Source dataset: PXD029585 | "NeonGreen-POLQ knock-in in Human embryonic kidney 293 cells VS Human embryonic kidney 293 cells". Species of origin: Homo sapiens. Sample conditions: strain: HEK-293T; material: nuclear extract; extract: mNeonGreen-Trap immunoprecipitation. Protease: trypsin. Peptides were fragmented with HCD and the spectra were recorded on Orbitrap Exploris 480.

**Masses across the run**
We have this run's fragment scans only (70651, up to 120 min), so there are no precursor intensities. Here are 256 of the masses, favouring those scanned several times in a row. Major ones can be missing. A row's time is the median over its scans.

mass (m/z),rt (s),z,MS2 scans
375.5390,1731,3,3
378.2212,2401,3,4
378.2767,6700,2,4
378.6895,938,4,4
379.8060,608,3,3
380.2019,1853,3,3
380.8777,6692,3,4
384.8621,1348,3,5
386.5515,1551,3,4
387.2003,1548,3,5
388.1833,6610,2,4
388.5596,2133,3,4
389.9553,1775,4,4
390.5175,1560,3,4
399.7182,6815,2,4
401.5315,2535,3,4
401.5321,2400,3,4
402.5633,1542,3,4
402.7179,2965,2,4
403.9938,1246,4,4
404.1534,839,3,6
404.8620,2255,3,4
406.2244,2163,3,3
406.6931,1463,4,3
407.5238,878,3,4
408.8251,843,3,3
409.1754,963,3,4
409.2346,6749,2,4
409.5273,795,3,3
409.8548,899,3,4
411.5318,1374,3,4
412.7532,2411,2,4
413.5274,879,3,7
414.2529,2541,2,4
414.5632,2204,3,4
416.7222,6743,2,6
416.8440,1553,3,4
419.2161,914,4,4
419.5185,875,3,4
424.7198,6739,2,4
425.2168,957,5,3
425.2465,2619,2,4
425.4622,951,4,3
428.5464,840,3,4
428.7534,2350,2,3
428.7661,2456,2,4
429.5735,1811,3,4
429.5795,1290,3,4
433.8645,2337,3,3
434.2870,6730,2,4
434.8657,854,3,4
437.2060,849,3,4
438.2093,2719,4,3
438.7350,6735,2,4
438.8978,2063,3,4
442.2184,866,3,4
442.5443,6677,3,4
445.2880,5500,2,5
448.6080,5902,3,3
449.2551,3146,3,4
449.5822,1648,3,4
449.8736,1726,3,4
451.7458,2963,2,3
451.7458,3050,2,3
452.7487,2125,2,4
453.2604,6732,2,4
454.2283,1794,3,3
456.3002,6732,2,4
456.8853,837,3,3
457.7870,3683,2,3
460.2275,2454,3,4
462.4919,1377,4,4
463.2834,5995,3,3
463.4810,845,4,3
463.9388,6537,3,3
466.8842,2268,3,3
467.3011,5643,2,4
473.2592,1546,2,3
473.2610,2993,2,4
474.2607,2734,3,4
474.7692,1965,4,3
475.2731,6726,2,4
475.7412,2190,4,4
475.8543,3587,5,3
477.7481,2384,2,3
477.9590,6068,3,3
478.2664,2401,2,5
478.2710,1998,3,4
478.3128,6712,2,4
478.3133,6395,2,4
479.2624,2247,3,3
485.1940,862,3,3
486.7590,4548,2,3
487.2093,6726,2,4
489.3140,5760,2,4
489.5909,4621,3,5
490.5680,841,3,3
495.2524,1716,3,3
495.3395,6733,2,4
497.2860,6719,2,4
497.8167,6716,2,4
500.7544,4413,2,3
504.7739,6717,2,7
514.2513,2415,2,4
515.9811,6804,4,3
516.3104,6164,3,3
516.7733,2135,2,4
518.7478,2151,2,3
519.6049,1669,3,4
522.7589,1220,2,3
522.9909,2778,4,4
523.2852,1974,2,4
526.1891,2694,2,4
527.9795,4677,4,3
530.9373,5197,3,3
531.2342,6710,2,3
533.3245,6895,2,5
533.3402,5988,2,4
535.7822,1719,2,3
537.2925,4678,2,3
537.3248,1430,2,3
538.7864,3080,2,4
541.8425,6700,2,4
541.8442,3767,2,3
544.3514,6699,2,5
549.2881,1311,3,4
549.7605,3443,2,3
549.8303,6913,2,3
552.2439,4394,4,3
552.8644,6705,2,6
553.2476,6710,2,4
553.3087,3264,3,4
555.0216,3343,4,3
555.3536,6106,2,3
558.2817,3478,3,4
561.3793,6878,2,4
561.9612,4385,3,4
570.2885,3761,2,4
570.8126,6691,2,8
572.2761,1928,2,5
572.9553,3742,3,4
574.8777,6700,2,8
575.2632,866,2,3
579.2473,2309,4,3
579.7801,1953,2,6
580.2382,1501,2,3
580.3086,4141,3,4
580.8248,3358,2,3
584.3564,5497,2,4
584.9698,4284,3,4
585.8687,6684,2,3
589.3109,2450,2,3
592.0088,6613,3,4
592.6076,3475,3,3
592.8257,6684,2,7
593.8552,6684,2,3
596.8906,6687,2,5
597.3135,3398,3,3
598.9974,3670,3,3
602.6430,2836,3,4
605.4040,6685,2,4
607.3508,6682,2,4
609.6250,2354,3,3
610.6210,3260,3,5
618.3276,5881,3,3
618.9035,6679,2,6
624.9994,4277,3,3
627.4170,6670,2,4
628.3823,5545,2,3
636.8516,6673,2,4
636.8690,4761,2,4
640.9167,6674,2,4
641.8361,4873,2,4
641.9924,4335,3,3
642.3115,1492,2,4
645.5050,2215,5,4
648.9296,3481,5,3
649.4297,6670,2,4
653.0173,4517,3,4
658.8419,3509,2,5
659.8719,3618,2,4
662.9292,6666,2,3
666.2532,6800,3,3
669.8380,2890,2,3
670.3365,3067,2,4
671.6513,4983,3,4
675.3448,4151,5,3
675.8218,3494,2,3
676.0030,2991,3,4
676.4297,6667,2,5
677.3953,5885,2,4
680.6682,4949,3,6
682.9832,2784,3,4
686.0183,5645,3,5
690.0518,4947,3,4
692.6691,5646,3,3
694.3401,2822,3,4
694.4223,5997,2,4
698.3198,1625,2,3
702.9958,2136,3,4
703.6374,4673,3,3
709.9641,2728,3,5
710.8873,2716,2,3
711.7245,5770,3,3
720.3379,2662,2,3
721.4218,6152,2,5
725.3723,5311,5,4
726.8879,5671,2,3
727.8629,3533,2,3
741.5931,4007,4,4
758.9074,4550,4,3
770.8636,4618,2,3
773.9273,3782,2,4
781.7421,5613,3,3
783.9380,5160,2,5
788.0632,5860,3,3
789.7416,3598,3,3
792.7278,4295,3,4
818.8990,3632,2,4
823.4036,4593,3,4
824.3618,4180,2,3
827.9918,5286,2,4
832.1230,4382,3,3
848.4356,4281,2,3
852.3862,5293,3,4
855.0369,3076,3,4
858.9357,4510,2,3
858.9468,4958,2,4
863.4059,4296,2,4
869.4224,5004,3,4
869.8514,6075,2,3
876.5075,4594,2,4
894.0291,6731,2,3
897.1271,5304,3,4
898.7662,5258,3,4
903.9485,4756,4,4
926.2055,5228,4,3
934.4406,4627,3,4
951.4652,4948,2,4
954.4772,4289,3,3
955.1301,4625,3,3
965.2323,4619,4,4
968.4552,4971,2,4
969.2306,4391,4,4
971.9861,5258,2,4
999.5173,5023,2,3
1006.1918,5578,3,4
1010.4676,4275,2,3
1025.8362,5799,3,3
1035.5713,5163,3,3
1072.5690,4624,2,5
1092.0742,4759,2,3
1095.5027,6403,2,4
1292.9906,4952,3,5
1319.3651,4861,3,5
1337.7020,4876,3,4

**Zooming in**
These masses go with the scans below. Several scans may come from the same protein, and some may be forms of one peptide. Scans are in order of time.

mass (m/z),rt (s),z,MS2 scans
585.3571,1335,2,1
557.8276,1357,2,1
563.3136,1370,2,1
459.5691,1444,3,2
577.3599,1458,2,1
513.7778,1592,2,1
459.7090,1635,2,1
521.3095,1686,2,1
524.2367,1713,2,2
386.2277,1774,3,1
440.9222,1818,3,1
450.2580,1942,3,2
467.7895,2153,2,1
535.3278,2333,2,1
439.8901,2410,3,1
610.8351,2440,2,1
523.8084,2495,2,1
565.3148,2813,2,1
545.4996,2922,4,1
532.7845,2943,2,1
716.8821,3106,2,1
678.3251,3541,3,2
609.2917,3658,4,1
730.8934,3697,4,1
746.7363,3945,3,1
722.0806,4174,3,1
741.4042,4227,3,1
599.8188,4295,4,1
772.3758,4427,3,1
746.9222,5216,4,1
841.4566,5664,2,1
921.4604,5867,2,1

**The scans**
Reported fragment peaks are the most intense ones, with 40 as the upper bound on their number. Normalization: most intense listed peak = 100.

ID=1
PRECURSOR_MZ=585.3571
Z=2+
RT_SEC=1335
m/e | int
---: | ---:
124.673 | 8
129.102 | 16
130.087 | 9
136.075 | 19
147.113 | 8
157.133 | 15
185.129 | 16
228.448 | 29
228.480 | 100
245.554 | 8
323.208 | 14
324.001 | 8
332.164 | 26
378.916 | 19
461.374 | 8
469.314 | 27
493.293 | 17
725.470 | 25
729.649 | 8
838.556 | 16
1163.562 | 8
Identified fragments: 147.113 y1+, 469.314 y4+, 725.470 y7+, 838.556 y8+, 493.293 y9++, 185.129 b2+, 332.164 b3+, 129.102 y1-H2O+, 130.087 y1-NH3+, 157.133 a2+, 323.208 KPP internal
Call: AIM[Oxidation]LGAKPPKK
Chance of being right: 99%
Also possible: none
Source protein: 40S small subunit processome assembly factor 1 (FSAF1, Q8NDD1)

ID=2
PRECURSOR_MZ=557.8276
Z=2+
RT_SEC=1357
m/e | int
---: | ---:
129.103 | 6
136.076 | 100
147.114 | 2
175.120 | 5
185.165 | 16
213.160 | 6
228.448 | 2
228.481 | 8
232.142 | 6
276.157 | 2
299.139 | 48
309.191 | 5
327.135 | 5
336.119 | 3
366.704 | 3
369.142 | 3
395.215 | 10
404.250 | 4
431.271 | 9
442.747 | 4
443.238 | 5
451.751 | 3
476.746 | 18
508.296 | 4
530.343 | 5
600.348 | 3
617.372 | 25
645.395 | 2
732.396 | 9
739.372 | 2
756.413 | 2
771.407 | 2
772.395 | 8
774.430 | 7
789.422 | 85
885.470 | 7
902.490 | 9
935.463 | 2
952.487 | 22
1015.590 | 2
Identified fragments: 147.114 y1+, 276.157 y2+, 404.250 y3+, 645.395 y5+, 774.430 y6+, 902.490 y7+, 451.751 y7++, 1015.590 y8+, 508.296 y8++, 213.160 b2+, 129.103 y1-H2O+, 756.413 y6-H2O+, 885.470 y7-NH3+, 442.747 y7-H2O++, 443.238 y7-NH3++, 185.165 a2+
Call: VLQEQIKEK
Chance of being right: 99%
Also possible: none
Source protein: 40S small subunit processome assembly factor 1 (FSAF1, Q8NDD1)

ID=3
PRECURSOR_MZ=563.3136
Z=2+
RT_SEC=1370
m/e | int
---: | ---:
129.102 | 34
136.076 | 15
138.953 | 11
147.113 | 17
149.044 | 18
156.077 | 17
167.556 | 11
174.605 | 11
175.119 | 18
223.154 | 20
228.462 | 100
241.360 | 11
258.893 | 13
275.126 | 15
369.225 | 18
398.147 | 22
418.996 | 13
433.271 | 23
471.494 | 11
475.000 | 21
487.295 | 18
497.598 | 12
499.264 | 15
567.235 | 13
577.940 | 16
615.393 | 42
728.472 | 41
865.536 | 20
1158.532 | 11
Identified fragments: 147.113 y1+, 615.393 y5+, 728.472 y6+, 865.536 y7+, 433.271 y7++, 398.147 b3+, 129.102 y1-H2O+
Call: MEHLAQLRK
Chance of being right: 99%
Also possible: none
Source protein: Ribosomal RNA-processing protein 7 homolog A (RRP7A, Q9Y3A4) (or a close relative)

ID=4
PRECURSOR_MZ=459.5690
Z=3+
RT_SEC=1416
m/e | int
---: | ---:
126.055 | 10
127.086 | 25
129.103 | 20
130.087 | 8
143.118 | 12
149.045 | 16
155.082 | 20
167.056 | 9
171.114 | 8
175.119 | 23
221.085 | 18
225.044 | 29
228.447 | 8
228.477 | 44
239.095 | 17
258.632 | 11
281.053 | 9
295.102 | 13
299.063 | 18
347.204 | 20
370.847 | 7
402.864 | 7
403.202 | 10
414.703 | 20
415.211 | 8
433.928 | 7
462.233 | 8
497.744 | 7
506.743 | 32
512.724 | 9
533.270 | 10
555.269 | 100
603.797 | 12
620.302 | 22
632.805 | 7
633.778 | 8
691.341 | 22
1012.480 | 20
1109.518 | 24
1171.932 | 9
Identified fragments: 175.119 y1+, 347.204 y3+, 462.233 y4+, 533.270 y5+, 620.302 y6+, 691.341 y7+, 414.703 y8++, 1012.480 y10+, 506.743 y10++, 1109.518 y11+, 555.269 y11++, 603.797 y12++, 171.114 b2+, 497.744 y10-H2O++, 143.118 a2+, 127.086 GP-CO internal, 155.082 GP internal
Call: LGPPPSHASADATR
Chance of being right: 99%
Also possible: none
Source protein: PWWP domain-containing DNA repair factor 3A (PWWP3A, Q2TAK8)

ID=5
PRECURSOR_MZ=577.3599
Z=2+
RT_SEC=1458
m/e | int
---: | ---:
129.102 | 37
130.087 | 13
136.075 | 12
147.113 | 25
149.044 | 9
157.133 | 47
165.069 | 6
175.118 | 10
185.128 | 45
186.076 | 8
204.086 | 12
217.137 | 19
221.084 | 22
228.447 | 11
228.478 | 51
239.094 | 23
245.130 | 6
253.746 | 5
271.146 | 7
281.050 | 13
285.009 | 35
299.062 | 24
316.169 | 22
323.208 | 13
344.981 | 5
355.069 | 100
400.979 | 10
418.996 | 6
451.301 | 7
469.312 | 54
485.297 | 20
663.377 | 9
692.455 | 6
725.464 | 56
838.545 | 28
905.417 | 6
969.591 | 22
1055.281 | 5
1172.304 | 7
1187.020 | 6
Compared with scan 1, this peptide measures about 15.99 Da lighter. The peaks in common include that scan's b2+, y1+, y4+, y7+ and y8+. Moved by the same mass, divided by the ion's charge: scan 1's b3+ to 316.169, y9++ to 485.297.
Identified fragments: 147.113 y1+, 469.312 y4+, 725.464 y7+, 838.545 y8+, 969.591 y9+, 485.297 y9++, 185.128 b2+, 316.169 b3+, 129.102 y1-H2O+, 130.087 y1-NH3+, 451.301 y4-H2O+, 157.133 a2+, 217.137 IM-CO internal, 245.130 IM internal, 323.208 KPP internal
Call: AIMLGAKPPKK
Chance of being right: 99%
Also possible: none
Source protein: 40S small subunit processome assembly factor 1 (FSAF1, Q8NDD1)

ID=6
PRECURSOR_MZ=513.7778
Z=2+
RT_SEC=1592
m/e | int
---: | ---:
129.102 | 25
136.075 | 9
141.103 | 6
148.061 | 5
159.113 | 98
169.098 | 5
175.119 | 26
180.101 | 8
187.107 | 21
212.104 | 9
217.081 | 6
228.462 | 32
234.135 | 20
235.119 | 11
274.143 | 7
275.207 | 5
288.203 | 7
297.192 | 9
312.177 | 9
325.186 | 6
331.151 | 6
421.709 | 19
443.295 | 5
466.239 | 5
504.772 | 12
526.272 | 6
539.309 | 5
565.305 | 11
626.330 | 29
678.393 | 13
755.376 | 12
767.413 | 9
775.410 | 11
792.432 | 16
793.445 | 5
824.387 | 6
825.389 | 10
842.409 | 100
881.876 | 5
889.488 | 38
Identified fragments: 175.119 y1+, 466.239 y3+, 565.305 y4+, 678.393 y5+, 792.432 y6+, 889.488 y7+, 235.119 b2+, 775.410 y6-NH3+, 331.151 b3-H2O+, 504.772 p-H2O++, 325.186 PNI internal, 136.075 imm(Y)
Call: HPNIVQYR
Chance of being right: 99%
Also possible: none
Source protein: Serine/threonine-protein kinase Nek1 (NEK1, Q96PY6)

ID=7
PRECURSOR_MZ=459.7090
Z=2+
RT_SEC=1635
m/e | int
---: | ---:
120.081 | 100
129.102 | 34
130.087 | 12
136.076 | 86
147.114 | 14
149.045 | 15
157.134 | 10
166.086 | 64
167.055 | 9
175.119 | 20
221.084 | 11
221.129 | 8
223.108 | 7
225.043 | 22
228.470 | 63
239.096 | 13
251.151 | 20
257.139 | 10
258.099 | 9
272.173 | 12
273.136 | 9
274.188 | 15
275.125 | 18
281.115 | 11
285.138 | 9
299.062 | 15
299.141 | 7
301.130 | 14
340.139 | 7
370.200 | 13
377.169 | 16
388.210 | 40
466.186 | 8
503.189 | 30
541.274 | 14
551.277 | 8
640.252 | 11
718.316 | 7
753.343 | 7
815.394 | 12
Identified fragments: 166.086 y1+, 281.115 y2+, 251.151 b2+, 388.210 b3+, 551.277 b4+, 753.343 b6+, 377.169 b6++, 370.200 b3-H2O+, 273.136 HY-CO internal, 275.125 HH internal, 301.130 HY internal, 503.189 HYSD internal, 120.081 imm(F), 136.076 imm(Y)
Call: LHHYSDF
Chance of being right: 60%
Also possible: anything else, probability 40%
Source protein: U3 small nucleolar RNA-associated protein 18 homolog (UTP18, Q9Y5J1), if the peptide is right

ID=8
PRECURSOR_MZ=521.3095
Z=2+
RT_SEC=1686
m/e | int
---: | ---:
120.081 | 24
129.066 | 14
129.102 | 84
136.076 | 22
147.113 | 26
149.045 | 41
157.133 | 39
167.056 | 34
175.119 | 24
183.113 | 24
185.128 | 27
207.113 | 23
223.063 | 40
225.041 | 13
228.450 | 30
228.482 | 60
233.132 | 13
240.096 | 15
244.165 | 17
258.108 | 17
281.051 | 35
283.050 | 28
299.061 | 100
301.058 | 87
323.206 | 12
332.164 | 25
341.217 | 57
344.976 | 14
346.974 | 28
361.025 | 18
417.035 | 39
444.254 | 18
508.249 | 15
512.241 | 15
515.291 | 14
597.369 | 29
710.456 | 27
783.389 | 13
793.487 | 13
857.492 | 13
Relative to scan 1, this peptide measures about 128.10 Da lighter. Recurring here: scan 1's b2+, b3+ and y1+. Moved by the same mass: that scan's y4+ to 341.217 (y3+ here), y7+ to 597.369 (y6+ here), y8+ to 710.456 (y7+ here).
Identified fragments: 147.113 y1+, 244.165 y2+, 341.217 y3+, 597.369 y6+, 710.456 y7+, 857.492 y8+, 185.128 b2+, 332.164 b3+, 129.102 y1-H2O+, 323.206 y3-H2O+, 157.133 a2+
Call: AIM[Oxidation]LGAKPPK
Chance of being right: 99%
Also possible: none
Source protein: 40S small subunit processome assembly factor 1 (FSAF1, Q8NDD1)

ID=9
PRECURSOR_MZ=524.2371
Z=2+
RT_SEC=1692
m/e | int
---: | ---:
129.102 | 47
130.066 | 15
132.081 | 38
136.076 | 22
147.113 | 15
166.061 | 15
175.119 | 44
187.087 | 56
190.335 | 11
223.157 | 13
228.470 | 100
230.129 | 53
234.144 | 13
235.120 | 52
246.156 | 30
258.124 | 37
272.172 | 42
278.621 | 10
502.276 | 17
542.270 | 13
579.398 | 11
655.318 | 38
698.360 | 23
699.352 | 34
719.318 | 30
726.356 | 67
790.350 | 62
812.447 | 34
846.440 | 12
Identified fragments: 175.119 y1+, 272.172 y2+, 719.318 y7+, 790.350 y8+, 258.124 b2+, 655.318 y7-CH4SO+, 726.356 y8-CH4SO+, 230.129 a2+
Call: AWAGGM[Oxidation]GEPR
Chance of being right: 70%
Also possible: anything else, probability 30%
Source protein: Probable N-acetyltransferase 14 (NAT14, Q8WUY8), if the peptide is right

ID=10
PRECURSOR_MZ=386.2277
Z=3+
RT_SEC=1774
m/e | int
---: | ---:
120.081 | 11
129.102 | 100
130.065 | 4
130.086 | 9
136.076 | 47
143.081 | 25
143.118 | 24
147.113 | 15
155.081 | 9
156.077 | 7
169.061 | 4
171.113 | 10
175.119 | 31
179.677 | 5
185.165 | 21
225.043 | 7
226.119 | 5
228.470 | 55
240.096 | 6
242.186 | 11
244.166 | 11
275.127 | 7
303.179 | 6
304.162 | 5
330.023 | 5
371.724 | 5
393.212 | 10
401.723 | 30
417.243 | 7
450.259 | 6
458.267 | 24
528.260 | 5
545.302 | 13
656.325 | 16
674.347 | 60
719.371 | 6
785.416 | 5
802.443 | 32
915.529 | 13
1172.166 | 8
Identified fragments: 175.119 y1+, 304.162 y2+, 417.243 y3+, 545.302 y4+, 674.347 y5+, 802.443 y6+, 401.723 y6++, 915.529 y7+, 458.267 y7++, 143.081 b2+, 785.416 y6-NH3+, 393.212 y6-NH3++
Call: AAVLKEQLER
Chance of being right: 99%
Also possible: none
Source protein: Serine/threonine-protein kinase Nek1 (NEK1, Q96PY6)

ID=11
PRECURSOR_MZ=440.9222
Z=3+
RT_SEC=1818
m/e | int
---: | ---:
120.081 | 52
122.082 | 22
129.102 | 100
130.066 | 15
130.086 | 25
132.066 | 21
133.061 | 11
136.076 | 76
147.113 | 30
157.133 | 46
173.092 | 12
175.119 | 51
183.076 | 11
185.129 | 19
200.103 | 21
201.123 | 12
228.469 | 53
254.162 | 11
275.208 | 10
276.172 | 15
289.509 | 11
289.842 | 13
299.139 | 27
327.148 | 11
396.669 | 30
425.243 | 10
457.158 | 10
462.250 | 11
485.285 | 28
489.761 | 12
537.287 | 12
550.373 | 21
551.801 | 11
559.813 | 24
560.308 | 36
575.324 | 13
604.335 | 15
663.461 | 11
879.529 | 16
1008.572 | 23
Identified fragments: 147.113 y1+, 275.208 y2+, 550.373 y4+, 663.461 y5+, 879.529 y7+, 1008.572 y8+, 604.335 y10++, 185.129 b2+, 129.102 y1-H2O+, 130.086 y1-NH3+, 559.813 y9-H2O++, 560.308 y9-NH3++, 157.133 a2+, 120.081 imm(F)
Call: LAQETDIFKKK
Chance of being right: 99%
Also possible: none
Source protein: 40S small subunit processome assembly factor 1 (FSAF1, Q8NDD1)

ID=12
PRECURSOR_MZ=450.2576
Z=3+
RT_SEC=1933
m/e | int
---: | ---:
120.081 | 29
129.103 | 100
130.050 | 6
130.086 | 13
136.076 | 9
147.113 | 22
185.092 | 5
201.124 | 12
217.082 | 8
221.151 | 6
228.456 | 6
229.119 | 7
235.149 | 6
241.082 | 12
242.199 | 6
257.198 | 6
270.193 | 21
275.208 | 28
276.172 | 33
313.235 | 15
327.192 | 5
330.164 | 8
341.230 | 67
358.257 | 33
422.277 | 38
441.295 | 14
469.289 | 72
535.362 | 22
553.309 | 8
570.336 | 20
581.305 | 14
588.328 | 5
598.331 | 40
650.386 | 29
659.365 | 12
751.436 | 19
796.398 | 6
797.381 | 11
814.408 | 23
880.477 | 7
Identified fragments: 147.113 y1+, 275.208 y2+, 422.277 y3+, 535.362 y4+, 650.386 y5+, 751.436 y6+, 880.477 y7+, 270.193 b2+, 341.230 b3+, 469.289 b4+, 235.149 b4++, 598.331 b5+, 814.408 b7+, 129.103 y1-H2O+, 130.086 y1-NH3+, 257.198 y2-H2O+, 581.305 b5-NH3+, 796.398 b7-H2O+, 797.381 b7-NH3+, 242.199 a2+, 313.235 a3+, 441.295 a4+, 570.336 a5+, 201.124 DI-CO internal, 217.082 TD internal, 229.119 DI internal, 276.172 FK internal, 330.164 TDI internal, 120.081 imm(F)
Call: RLAQETDIFKK
Chance of being right: 99%
Also possible: none
Source protein: 40S small subunit processome assembly factor 1 (FSAF1, Q8NDD1)

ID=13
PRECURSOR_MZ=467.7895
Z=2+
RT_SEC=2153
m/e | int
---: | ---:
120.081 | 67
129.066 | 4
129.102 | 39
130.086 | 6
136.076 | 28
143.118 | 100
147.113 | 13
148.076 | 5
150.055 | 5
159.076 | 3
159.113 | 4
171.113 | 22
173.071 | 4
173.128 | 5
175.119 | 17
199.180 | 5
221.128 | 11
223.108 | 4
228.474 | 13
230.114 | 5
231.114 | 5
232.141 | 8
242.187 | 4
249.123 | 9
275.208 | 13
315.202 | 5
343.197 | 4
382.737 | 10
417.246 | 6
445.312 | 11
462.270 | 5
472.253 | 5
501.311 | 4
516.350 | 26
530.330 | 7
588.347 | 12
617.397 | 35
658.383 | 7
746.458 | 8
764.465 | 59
Identified fragments: 147.113 y1+, 275.208 y2+, 445.312 y4+, 516.350 y5+, 617.397 y6+, 764.465 y7+, 382.737 y7++, 171.113 b2+, 129.102 y1-H2O+, 130.086 y1-NH3+, 746.458 y7-H2O+, 472.253 b5-H2O+, 143.118 a2+, 129.066 AG internal, 221.128 FT-CO internal, 230.114 TAG internal, 231.114 FT-H2O internal, 242.187 LK internal, 249.123 FT internal, 343.197 TAGL internal, 120.081 imm(F)
Call: GIFTAGLKK
Chance of being right: 99%
Also possible: none
Source protein: a variant or close relative of Phosphatidate cytidylyltransferase, mitochondrial (TAMM41, Q96BW9)

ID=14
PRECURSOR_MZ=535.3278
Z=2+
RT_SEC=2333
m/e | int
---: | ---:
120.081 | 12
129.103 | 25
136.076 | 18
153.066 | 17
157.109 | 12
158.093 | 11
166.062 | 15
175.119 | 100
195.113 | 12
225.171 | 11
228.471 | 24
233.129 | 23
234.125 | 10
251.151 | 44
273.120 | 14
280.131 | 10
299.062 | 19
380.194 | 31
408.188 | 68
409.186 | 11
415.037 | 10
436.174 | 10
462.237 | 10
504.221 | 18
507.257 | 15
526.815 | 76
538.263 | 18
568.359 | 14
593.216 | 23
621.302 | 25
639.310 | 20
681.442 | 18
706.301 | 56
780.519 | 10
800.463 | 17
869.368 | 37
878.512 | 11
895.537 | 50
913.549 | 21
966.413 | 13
Identified fragments: 175.119 y1+, 800.463 y7+, 913.549 y8+, 568.359 b5+, 681.442 b6+, 895.537 b8+, 157.109 y1-H2O+, 158.093 y1-NH3+, 273.120 y2-NH3+, 878.512 b8-NH3+, 526.815 p-NH3++
Call: RLLGQIVDR
Chance of being right: 99%
Also possible: none
Source protein: Far upstream element-binding protein 3 (FUBP3, Q96I24)

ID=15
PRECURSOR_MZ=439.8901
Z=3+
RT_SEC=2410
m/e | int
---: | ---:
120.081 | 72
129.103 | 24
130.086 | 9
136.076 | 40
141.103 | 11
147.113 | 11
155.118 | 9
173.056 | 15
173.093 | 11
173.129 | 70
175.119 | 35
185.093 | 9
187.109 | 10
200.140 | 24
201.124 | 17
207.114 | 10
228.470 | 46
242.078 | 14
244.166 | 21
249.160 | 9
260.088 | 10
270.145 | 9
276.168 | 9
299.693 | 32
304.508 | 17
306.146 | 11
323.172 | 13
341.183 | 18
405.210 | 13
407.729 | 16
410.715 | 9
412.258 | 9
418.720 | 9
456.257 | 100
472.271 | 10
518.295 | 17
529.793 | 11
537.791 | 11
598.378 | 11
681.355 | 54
Identified fragments: 175.119 y1+, 598.378 y5+, 299.693 y5++, 407.729 y7++, 456.257 y8++, 529.793 y9++, 173.056 b2+, 260.088 b3+, 242.078 b3-H2O+, 120.081 imm(F)
Call: DGSFPSEPGLRR
Chance of being right: 99%
Also possible: none
Source protein: Cdc42 effector protein 1 (CDC42EP1, Q00587)

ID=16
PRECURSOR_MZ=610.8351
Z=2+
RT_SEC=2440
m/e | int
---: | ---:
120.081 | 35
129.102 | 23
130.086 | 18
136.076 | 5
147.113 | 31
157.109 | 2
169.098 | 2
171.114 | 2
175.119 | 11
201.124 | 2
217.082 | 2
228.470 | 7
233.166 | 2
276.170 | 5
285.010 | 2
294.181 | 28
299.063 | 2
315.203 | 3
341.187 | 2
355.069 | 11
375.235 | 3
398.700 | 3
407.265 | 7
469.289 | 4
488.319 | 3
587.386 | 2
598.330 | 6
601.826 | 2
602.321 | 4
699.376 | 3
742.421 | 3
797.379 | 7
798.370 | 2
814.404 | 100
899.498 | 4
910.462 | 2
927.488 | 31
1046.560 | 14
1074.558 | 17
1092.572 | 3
Relative to scan 12, this peptide measures about 128.10 Da lighter. Shared peaks include that scan's b4+, b5+, b7+ and y1+. Moved by the same mass: that scan's y3+ to 294.181 (y2+ here), y4+ to 407.265 (y3+ here).
Identified fragments: 147.113 y1+, 294.181 y2+, 407.265 y3+, 469.289 b4+, 598.330 b5+, 699.376 b6+, 814.404 b7+, 927.488 b8+, 1074.558 b9+, 129.102 y1-H2O+, 130.086 y1-NH3+, 276.170 y2-H2O+, 341.187 b6-H2O++, 797.379 b7-NH3+, 398.700 b7-H2O++, 910.462 b8-NH3+, 899.498 a8+, 1046.560 a9+, 601.826 p-H2O++, 602.321 p-NH3++, 217.082 TD internal, 120.081 imm(F)
Call: RLAQETDIFK
Chance of being right: 99%
Also possible: none
Source protein: 40S small subunit processome assembly factor 1 (FSAF1, Q8NDD1)

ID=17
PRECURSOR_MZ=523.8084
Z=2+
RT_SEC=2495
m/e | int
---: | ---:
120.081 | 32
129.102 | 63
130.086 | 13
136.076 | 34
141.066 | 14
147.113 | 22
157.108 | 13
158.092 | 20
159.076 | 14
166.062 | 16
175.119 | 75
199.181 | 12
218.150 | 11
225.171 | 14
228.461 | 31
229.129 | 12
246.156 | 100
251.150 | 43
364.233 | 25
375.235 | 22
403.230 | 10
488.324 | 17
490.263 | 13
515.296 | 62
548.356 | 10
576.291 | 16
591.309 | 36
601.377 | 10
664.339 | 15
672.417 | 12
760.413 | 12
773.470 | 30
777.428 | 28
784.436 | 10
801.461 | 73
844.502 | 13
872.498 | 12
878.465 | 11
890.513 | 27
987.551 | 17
Identified fragments: 175.119 y1+, 246.156 y2+, 664.339 y6+, 777.428 y7+, 890.513 y8+, 601.377 b5+, 672.417 b6+, 801.461 b7+, 872.498 b8+, 157.108 y1-H2O+, 158.092 y1-NH3+, 229.129 y2-NH3+, 784.436 b7-NH3+, 773.470 a7+, 844.502 a8+, 515.296 p-NH3++, 120.081 imm(F)
Call: RLLAFAEAR
Chance of being right: 99%
Also possible: none
Source protein: Probable N-acetyltransferase 14 (NAT14, Q8WUY8)
Likely co-fragmented peptide: LHILASGADVTSANAK, 3+, precursor 523.29. Ions: 147.113 y1+, 218.150 y2+, 251.150 b2+, 364.233 b3+, 403.230 y4+, 490.263 y5+, 548.356 b5+, 591.309 y6+

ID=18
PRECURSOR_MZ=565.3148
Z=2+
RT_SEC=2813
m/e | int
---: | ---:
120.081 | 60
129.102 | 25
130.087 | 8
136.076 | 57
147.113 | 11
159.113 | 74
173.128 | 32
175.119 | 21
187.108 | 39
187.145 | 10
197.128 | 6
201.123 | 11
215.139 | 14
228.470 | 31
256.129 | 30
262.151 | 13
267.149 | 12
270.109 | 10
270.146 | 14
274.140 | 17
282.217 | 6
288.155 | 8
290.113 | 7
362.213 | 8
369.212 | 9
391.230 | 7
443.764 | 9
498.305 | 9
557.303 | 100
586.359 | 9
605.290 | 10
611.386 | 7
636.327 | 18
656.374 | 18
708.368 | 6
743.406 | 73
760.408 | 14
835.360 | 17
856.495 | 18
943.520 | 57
Identified fragments: 175.119 y1+, 557.303 y5+, 656.374 y6+, 743.406 y7+, 856.495 y8+, 943.520 y9+, 187.108 b2+, 274.140 b3+, 256.129 b3-H2O+, 369.212 b4-H2O+, 159.113 a2+, 173.128 SI-CO internal, 197.128 VP internal, 201.123 SI internal, 270.146 SIS-H2O internal, 288.155 SIS internal
Call: SVSISVPSTPR
Chance of being right: 99%
Also possible: none
Source protein: RBPJ-interacting and tubulin-associated protein 1 (RITA1, Q96K30)

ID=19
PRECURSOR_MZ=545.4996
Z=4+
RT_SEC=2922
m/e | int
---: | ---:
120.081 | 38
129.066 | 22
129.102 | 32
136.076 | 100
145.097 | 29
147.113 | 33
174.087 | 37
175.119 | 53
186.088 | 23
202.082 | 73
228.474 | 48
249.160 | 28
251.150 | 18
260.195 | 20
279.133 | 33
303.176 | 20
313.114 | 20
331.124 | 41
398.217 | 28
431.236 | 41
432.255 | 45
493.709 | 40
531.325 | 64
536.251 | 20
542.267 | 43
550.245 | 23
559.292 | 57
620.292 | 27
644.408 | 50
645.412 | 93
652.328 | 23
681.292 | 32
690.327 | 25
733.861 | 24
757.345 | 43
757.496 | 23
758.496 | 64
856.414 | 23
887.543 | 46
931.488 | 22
Identified fragments: 175.119 y1+, 303.176 y2+, 431.236 y3+, 559.292 y4+, 690.327 y5+, 186.088 b2+, 493.709 b8++, 550.245 b9++, 681.292 b11++, 542.267 y4-NH3+, 120.081 imm(F), 136.076 imm(Y)
Call: GQYEHYHAIFDQMQQQR
Chance of being right: 99%
Also possible: none
Source protein: Serine/threonine-protein kinase Nek1 (NEK1, Q96PY6)

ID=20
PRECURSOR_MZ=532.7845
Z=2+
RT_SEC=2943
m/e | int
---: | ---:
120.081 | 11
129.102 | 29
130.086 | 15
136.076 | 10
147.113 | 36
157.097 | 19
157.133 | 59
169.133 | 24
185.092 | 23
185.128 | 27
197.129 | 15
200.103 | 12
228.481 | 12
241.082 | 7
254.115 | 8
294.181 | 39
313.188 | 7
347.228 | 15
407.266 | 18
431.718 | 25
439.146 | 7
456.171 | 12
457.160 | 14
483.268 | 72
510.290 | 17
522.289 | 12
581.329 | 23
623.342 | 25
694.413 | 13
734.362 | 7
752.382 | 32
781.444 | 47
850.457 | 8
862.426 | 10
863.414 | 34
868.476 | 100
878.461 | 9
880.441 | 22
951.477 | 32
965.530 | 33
Compared with scan 16, the neutral mass is about 156.10 Da lighter. Recurring here: scan 16's y1+, y2+ and y3+. Shifted by that mass: scan 16's b4+ to 313.188 (b3+ here).
Identified fragments: 147.113 y1+, 294.181 y2+, 407.266 y3+, 522.289 y4+, 623.342 y5+, 752.382 y6+, 880.441 y7+, 951.477 y8+, 185.128 b2+, 313.188 b3+, 129.102 y1-H2O+, 130.086 y1-NH3+, 862.426 y7-H2O+, 863.414 y7-NH3+, 431.718 y7-H2O++, 157.133 a2+, 200.103 AQ internal, 120.081 imm(F)
Call: LAQETDIFK
Chance of being right: 99%
Also possible: none
Source protein: 40S small subunit processome assembly factor 1 (FSAF1, Q8NDD1)
Likely co-fragmented peptide: VPSSLAYSLK, 2+, precursor 532.80. Ions: 197.129 b2+, 347.228 y3+, 510.290 y4+, 581.329 y5+, 694.413 y6+, 781.444 y7+, 868.476 y8+, 965.530 y9+

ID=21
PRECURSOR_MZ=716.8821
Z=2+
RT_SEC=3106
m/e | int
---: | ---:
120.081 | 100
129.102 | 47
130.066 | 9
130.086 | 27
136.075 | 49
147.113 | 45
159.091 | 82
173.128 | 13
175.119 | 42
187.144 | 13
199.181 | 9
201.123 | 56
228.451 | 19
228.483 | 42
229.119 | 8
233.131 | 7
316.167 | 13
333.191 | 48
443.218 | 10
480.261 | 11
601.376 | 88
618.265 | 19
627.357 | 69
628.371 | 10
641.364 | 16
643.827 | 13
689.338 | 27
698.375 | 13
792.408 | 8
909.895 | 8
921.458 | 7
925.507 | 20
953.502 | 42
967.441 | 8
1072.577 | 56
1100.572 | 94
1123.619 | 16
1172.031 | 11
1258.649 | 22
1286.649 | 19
Identified fragments: 147.113 y1+, 333.191 y2+, 480.261 y3+, 792.408 y7+, 921.458 y8+, 641.364 b5+, 698.375 b6+, 953.502 b9+, 1100.572 b10+, 1286.649 b11+, 643.827 b11++, 129.102 y1-H2O+, 130.086 y1-NH3+, 316.167 y2-NH3+, 199.181 a2+, 925.507 a9+, 1072.577 a10+, 1258.649 a11+, 120.081 imm(F), 159.091 imm(W)
Call: ILREEGPSAFWK
Chance of being right: 99%
Also possible: none
Source protein: Electrogenic aspartate/glutamate antiporter SLC25A12, mitochondrial (SLC25A12, O75746)

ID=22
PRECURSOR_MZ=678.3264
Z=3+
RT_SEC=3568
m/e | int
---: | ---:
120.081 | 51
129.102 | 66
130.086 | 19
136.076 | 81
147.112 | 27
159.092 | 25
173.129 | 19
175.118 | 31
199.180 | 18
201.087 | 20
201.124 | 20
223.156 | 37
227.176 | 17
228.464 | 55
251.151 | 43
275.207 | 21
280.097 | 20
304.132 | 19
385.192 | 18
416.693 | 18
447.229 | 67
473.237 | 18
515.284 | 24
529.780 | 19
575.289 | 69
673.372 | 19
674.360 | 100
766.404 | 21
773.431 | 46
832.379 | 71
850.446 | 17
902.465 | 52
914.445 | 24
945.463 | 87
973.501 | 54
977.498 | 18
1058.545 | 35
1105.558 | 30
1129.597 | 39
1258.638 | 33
Identified fragments: nothing assigned
Call: unidentified
Seems to contain ions of: TRTSQEELLAEVVQGQSR, 3+, precursor 677.69. Ions: 175.118 y1+, 447.229 y4+, 575.289 y5+, 674.360 y6+, 773.431 y7+, 832.379 b7+, 902.465 y8+, 945.463 b8+, 973.501 y9+, 1058.545 b9+

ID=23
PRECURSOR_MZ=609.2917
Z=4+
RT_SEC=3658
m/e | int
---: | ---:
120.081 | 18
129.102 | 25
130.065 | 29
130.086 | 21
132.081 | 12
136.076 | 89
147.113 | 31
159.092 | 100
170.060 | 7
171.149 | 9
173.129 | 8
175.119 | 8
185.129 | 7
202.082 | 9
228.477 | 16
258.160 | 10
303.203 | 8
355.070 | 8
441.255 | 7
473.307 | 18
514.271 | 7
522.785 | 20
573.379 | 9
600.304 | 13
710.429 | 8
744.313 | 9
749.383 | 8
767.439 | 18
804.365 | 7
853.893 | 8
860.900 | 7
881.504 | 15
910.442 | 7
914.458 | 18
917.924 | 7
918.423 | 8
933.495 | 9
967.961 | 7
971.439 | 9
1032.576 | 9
Identified fragments: nothing assigned
Call: no reliable match

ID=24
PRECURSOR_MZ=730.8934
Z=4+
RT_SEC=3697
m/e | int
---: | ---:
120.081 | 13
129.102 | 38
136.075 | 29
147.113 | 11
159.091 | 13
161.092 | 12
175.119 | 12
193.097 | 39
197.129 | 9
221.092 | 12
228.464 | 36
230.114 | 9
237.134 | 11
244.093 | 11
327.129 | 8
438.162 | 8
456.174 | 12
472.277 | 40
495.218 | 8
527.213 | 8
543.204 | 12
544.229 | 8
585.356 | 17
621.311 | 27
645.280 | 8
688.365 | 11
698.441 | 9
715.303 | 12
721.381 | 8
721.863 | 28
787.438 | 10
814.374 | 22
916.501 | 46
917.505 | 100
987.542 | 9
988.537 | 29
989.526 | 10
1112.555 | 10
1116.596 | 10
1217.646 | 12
Identified fragments: 147.113 y1+, 472.277 y4+, 585.356 y5+, 698.441 y6+, 688.365 y12++, 221.092 b2+, 715.303 b6+, 814.374 b7+, 129.102 y1-H2O+, 193.097 a2+, 495.218 EEVH internal, 120.081 imm(F), 136.075 imm(Y)
Call: GYEEVHVPALKPKPFGSEEQLLPVEK
Chance of being right: 90%
Also possible: none
Source protein: U5 small nuclear ribonucleoprotein 200 kDa helicase (SNRNP200, O75643)

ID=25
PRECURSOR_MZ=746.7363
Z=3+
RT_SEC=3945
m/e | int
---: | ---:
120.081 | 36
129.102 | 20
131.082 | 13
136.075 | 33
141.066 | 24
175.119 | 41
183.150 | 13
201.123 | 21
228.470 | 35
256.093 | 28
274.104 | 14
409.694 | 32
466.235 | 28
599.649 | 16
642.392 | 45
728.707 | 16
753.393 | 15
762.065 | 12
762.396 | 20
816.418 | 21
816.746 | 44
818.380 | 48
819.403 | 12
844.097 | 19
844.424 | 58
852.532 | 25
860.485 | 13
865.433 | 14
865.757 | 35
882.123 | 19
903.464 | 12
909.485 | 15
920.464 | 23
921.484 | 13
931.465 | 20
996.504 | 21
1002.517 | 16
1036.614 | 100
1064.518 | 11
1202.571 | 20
Identified fragments: 175.119 y1+, 642.392 y6+, 852.532 y8+, 1036.614 y10+, 818.380 b8+, 409.694 b8++, 931.465 b9+, 466.235 b9++, 1202.571 b12+, 903.464 a9+
Call: RDVM[Oxidation]ASAALAAEPSPLPGSLIR
Chance of being right: 90%
Also possible: none
Source protein: 40S small subunit processome assembly factor 1 (FSAF1, Q8NDD1)

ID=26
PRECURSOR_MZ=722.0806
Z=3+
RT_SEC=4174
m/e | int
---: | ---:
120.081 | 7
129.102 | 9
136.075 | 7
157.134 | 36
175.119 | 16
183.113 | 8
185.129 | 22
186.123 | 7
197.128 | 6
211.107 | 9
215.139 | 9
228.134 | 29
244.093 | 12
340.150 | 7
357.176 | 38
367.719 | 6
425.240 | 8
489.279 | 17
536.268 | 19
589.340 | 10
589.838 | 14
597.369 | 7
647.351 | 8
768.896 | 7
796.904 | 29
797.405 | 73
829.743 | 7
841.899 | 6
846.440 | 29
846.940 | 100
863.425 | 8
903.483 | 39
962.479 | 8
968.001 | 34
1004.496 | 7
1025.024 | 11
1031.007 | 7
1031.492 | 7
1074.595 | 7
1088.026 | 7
Identified fragments: 1074.595 y9+, 597.369 b5+, 367.719 b6++, 489.279 b9++, 903.483 b16++, 129.102 y1-H2O+
Call: RLDLVHTAALMLDKNNLVK
Chance of being right: 90%
Also possible: none
Source protein: U5 small nuclear ribonucleoprotein 200 kDa helicase (SNRNP200, O75643)

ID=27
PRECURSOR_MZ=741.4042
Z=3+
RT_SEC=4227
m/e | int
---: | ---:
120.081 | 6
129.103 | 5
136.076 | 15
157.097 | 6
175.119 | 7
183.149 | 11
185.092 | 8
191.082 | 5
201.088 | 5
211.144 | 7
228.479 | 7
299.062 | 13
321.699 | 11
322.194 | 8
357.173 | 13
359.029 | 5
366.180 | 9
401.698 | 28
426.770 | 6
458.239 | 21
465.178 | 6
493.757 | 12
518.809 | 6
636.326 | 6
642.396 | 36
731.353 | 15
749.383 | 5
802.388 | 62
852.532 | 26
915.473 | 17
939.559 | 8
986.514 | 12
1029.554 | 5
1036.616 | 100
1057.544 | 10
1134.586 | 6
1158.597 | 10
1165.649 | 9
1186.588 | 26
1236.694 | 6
Relative to scan 25, the neutral mass is about 16.00 Da lighter. The peaks in common include scan 25's y1+, y6+, y8+ and y10+. Shifted by that mass, divided by the ion's charge: scan 25's b8+ to 802.388, b8++ to 401.698, b9+ to 915.473, b9++ to 458.239, b12+ to 1186.588.
Identified fragments: 175.119 y1+, 642.396 y6+, 321.699 y6++, 852.532 y8+, 426.770 y8++, 939.559 y9+, 1036.616 y10+, 518.809 y10++, 1165.649 y11+, 1236.694 y12+, 731.353 b7+, 366.180 b7++, 802.388 b8+, 401.698 b8++, 915.473 b9+, 458.239 b9++, 986.514 b10+, 493.757 b10++, 1057.544 b11+, 1186.588 b12+, 357.173 b7-H2O++, 1029.554 a11+, 1158.597 a12+, 157.097 PS-CO internal, 183.149 PL-CO internal, 185.092 PS internal, 201.088 AE internal, 211.144 PL internal
Call: RDVMASAALAAEPSPLPGSLIR
Chance of being right: 90%
Also possible: none
Source protein: 40S small subunit processome assembly factor 1 (FSAF1, Q8NDD1)

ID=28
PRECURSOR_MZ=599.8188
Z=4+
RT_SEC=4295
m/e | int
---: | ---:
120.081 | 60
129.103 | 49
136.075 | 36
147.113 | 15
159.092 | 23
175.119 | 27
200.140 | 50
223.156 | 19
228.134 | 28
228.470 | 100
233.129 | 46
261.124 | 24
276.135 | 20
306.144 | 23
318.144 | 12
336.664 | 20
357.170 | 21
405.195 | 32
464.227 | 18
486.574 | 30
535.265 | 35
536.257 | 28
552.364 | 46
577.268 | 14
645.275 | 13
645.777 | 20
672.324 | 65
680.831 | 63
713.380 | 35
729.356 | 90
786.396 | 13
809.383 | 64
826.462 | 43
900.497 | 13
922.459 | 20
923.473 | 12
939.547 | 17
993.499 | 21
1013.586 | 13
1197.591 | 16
Identified fragments: 175.119 y1+, 464.227 y4+, 535.265 y5+, 672.324 y6+, 336.664 y6++, 809.383 y7+, 405.195 y7++, 922.459 y8+, 993.499 y9+, 1197.591 y11+, 680.831 y12++, 729.356 y13++, 486.574 y13+++, 228.134 b2+, 713.380 b6+, 826.462 b7+, 939.547 b8+, 200.140 a2+, 233.129 PY-CO internal, 261.124 PY internal, 276.135 GFA internal, 318.144 PYG internal, 120.081 imm(F), 136.075 imm(Y)
Call: NLELKDLLPYGFAIHHAGMTR
Chance of being right: 99%
Also possible: none
Source protein: U5 small nuclear ribonucleoprotein 200 kDa helicase (SNRNP200, O75643)

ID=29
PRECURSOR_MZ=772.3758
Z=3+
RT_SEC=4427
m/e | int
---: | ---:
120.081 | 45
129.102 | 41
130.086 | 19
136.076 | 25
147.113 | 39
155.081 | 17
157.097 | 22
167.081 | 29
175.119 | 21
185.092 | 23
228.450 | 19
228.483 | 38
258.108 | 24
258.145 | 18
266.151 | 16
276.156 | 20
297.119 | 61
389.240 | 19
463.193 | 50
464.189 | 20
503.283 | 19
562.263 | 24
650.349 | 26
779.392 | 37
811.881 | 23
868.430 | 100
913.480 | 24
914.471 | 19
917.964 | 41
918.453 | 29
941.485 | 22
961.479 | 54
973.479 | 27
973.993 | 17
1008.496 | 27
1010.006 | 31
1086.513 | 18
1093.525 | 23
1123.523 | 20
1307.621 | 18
Identified fragments: 147.113 y1+, 276.156 y2+, 389.240 y3+, 503.283 y4+, 650.349 y5+, 779.392 y6+, 1008.496 y8+, 1123.523 y9+, 562.263 y9++, 811.881 y13++, 868.430 y14++, 917.964 y15++, 961.479 y16++, 1010.006 y17++, 297.119 b3+, 1093.525 b10+, 1307.621 b12+, 129.102 y1-H2O+, 130.086 y1-NH3+, 258.145 y2-H2O+, 463.193 b5-H2O+, 155.081 a2+, 157.097 PS-CO internal, 167.081 PS-H2O internal, 185.092 PS internal, 258.108 QE internal, 120.081 imm(F)
Call: [Gln->pyro-Glu]-QANPSVLERDVDTQEFNLEK
Chance of being right: 99%
Also possible: none
Source protein: 40S small subunit processome assembly factor 1 (FSAF1, Q8NDD1)

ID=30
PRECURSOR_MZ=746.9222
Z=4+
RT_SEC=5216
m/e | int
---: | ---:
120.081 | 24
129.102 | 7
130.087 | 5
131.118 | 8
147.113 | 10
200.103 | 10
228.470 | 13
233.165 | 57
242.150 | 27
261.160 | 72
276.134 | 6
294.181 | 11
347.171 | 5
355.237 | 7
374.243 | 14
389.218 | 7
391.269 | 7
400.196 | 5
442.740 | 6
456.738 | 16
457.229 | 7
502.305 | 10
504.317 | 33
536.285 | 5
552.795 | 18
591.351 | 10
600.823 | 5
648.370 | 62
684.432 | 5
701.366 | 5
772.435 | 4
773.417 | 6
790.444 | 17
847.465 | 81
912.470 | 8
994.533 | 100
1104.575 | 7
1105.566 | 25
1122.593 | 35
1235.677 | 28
Identified fragments: 147.113 y1+, 684.432 y6+, 400.196 b6++, 912.470 b7+, 456.738 b7++, 129.102 y1-H2O+, 130.087 y1-NH3+
Call: HVRYENLIAGVSGGVLSNLALHPLDLVK
Chance of being right: 60%
Also possible: anything else, probability 40%
Source protein: Solute carrier family 25 member 32 (SLC25A32, Q9H2D1), if the peptide is right

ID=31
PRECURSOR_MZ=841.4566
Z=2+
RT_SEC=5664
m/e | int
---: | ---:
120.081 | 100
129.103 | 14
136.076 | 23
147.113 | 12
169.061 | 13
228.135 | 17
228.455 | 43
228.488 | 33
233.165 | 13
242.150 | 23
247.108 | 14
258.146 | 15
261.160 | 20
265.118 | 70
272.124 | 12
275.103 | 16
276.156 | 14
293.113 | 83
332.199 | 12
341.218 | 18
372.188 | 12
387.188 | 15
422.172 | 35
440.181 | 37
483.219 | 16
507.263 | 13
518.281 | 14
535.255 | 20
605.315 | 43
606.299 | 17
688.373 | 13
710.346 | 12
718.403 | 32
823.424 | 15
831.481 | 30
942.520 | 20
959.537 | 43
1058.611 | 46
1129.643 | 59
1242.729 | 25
Identified fragments: 147.113 y1+, 276.156 y2+, 518.281 y4+, 605.315 y5+, 718.403 y6+, 831.481 y7+, 959.537 y8+, 1058.611 y9+, 1129.643 y10+, 1242.729 y11+, 293.113 b2+, 440.181 b3+, 129.103 y1-H2O+, 258.146 y2-H2O+, 387.188 y3-H2O+, 942.520 y8-NH3+, 275.103 b2-H2O+, 422.172 b3-H2O+, 535.255 b4-H2O+, 606.299 b5-H2O+, 265.118 a2+, 228.135 VQ internal, 233.165 FL-CO internal, 242.150 QI internal, 261.160 FL internal, 332.199 FLA internal, 341.218 VQI internal, 120.081 imm(F), 136.076 imm(Y)
Call: EYFLAVQILSLEEK
Chance of being right: 99%
Also possible: none
Source protein: PWWP domain-containing DNA repair factor 3A (PWWP3A, Q2TAK8)

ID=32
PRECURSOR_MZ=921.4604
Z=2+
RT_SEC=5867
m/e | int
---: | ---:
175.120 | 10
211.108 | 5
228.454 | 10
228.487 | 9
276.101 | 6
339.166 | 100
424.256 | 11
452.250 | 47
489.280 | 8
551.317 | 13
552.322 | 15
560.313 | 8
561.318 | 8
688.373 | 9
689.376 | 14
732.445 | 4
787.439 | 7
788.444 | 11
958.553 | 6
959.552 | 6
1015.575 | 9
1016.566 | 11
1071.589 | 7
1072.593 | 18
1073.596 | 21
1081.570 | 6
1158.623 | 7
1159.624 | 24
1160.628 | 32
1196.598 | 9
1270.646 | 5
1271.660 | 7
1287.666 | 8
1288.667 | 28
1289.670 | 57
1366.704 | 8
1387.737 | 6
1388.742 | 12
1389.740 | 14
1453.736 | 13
Identified fragments: 175.120 y1+, 732.445 y6+, 1081.570 y9+, 1196.598 y10+, 1366.704 y12+, 1453.736 y13+, 276.101 b3+
Call: SGMISGLDFSDIMVTIR
Chance of being right: 90%
Also possible: none
Source protein: Electrogenic aspartate/glutamate antiporter SLC25A12, mitochondrial (SLC25A12, O75746)

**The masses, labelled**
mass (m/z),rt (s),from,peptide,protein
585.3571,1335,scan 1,AIM[Oxidation]LGAKPPKK,FSAF1
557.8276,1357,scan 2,VLQEQIKEK,FSAF1
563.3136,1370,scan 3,MEHLAQLRK,RRP7A (or a close relative)
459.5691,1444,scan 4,LGPPPSHASADATR,PWWP3A
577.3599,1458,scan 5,AIMLGAKPPKK,FSAF1
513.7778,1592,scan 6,HPNIVQYR,NEK1
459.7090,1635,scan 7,LHHYSDF (uncertain),"UTP18, if the peptide is right"
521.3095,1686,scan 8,AIM[Oxidation]LGAKPPK,FSAF1
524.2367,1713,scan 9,AWAGGM[Oxidation]GEPR (uncertain),"NAT14, if the peptide is right"
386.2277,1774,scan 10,AAVLKEQLER,NEK1
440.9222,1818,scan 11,LAQETDIFKKK,FSAF1
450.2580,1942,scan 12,RLAQETDIFKK,FSAF1
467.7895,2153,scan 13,GIFTAGLKK,a variant or close relative of TAMM41
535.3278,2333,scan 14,RLLGQIVDR,FUBP3
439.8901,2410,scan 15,DGSFPSEPGLRR,CDC42EP1
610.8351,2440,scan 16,RLAQETDIFK,FSAF1
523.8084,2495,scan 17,RLLAFAEAR,NAT14
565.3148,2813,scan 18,SVSISVPSTPR,RITA1
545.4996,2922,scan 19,GQYEHYHAIFDQMQQQR,NEK1
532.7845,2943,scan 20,LAQETDIFK,FSAF1
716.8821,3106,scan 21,ILREEGPSAFWK,SLC25A12
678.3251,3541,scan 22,unknown,-
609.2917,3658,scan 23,unknown,-
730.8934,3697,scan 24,GYEEVHVPALKPKPFGSEEQLLPVEK,SNRNP200
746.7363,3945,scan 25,RDVM[Oxidation]ASAALAAEPSPLPGSLIR,FSAF1
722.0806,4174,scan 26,RLDLVHTAALMLDKNNLVK,SNRNP200
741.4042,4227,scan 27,RDVMASAALAAEPSPLPGSLIR,FSAF1
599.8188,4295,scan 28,NLELKDLLPYGFAIHHAGMTR,SNRNP200
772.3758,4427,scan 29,[Gln->pyro-Glu]-QANPSVLERDVDTQEFNLEK,FSAF1
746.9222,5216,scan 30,HVRYENLIAGVSGGVLSNLALHPLDLVK (uncertain),"SLC25A32, if the peptide is right"
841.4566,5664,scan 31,EYFLAVQILSLEEK,PWWP3A
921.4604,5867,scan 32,SGMISGLDFSDIMVTIR,SLC25A12

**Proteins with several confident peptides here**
- Scans 1, 2, 5, 8, 11, 12, 16, 20, 25, 27 and 29: 9 peptides of 40S small subunit processome assembly factor 1 (FSAF1, Q8NDD1). These scans cover residues 60-81, 151-170, 196-206, 213-221 and 230-241 of its 293 residues.
- Scans 4 and 31: 2 peptides of PWWP domain-containing DNA repair factor 3A (PWWP3A, Q2TAK8). These scans cover residues 35-48 and 345-358 of its 710 residues.
- Scans 6, 10 and 19: 3 peptides of Serine/threonine-protein kinase Nek1 (NEK1, Q96PY6). These scans cover residues 60-67, 441-457 and 616-625 of its 1258 residues.
- Scans 21 and 32: 2 peptides of Electrogenic aspartate/glutamate antiporter SLC25A12, mitochondrial (SLC25A12, O75746). These scans cover residues 174-190 and 567-578 of its 678 residues.
- Scans 24, 26 and 28: 3 peptides of U5 small nuclear ribonucleoprotein 200 kDa helicase (SNRNP200, O75643). These scans cover residues 441-466, 771-791 and 953-971 of its 2136 residues.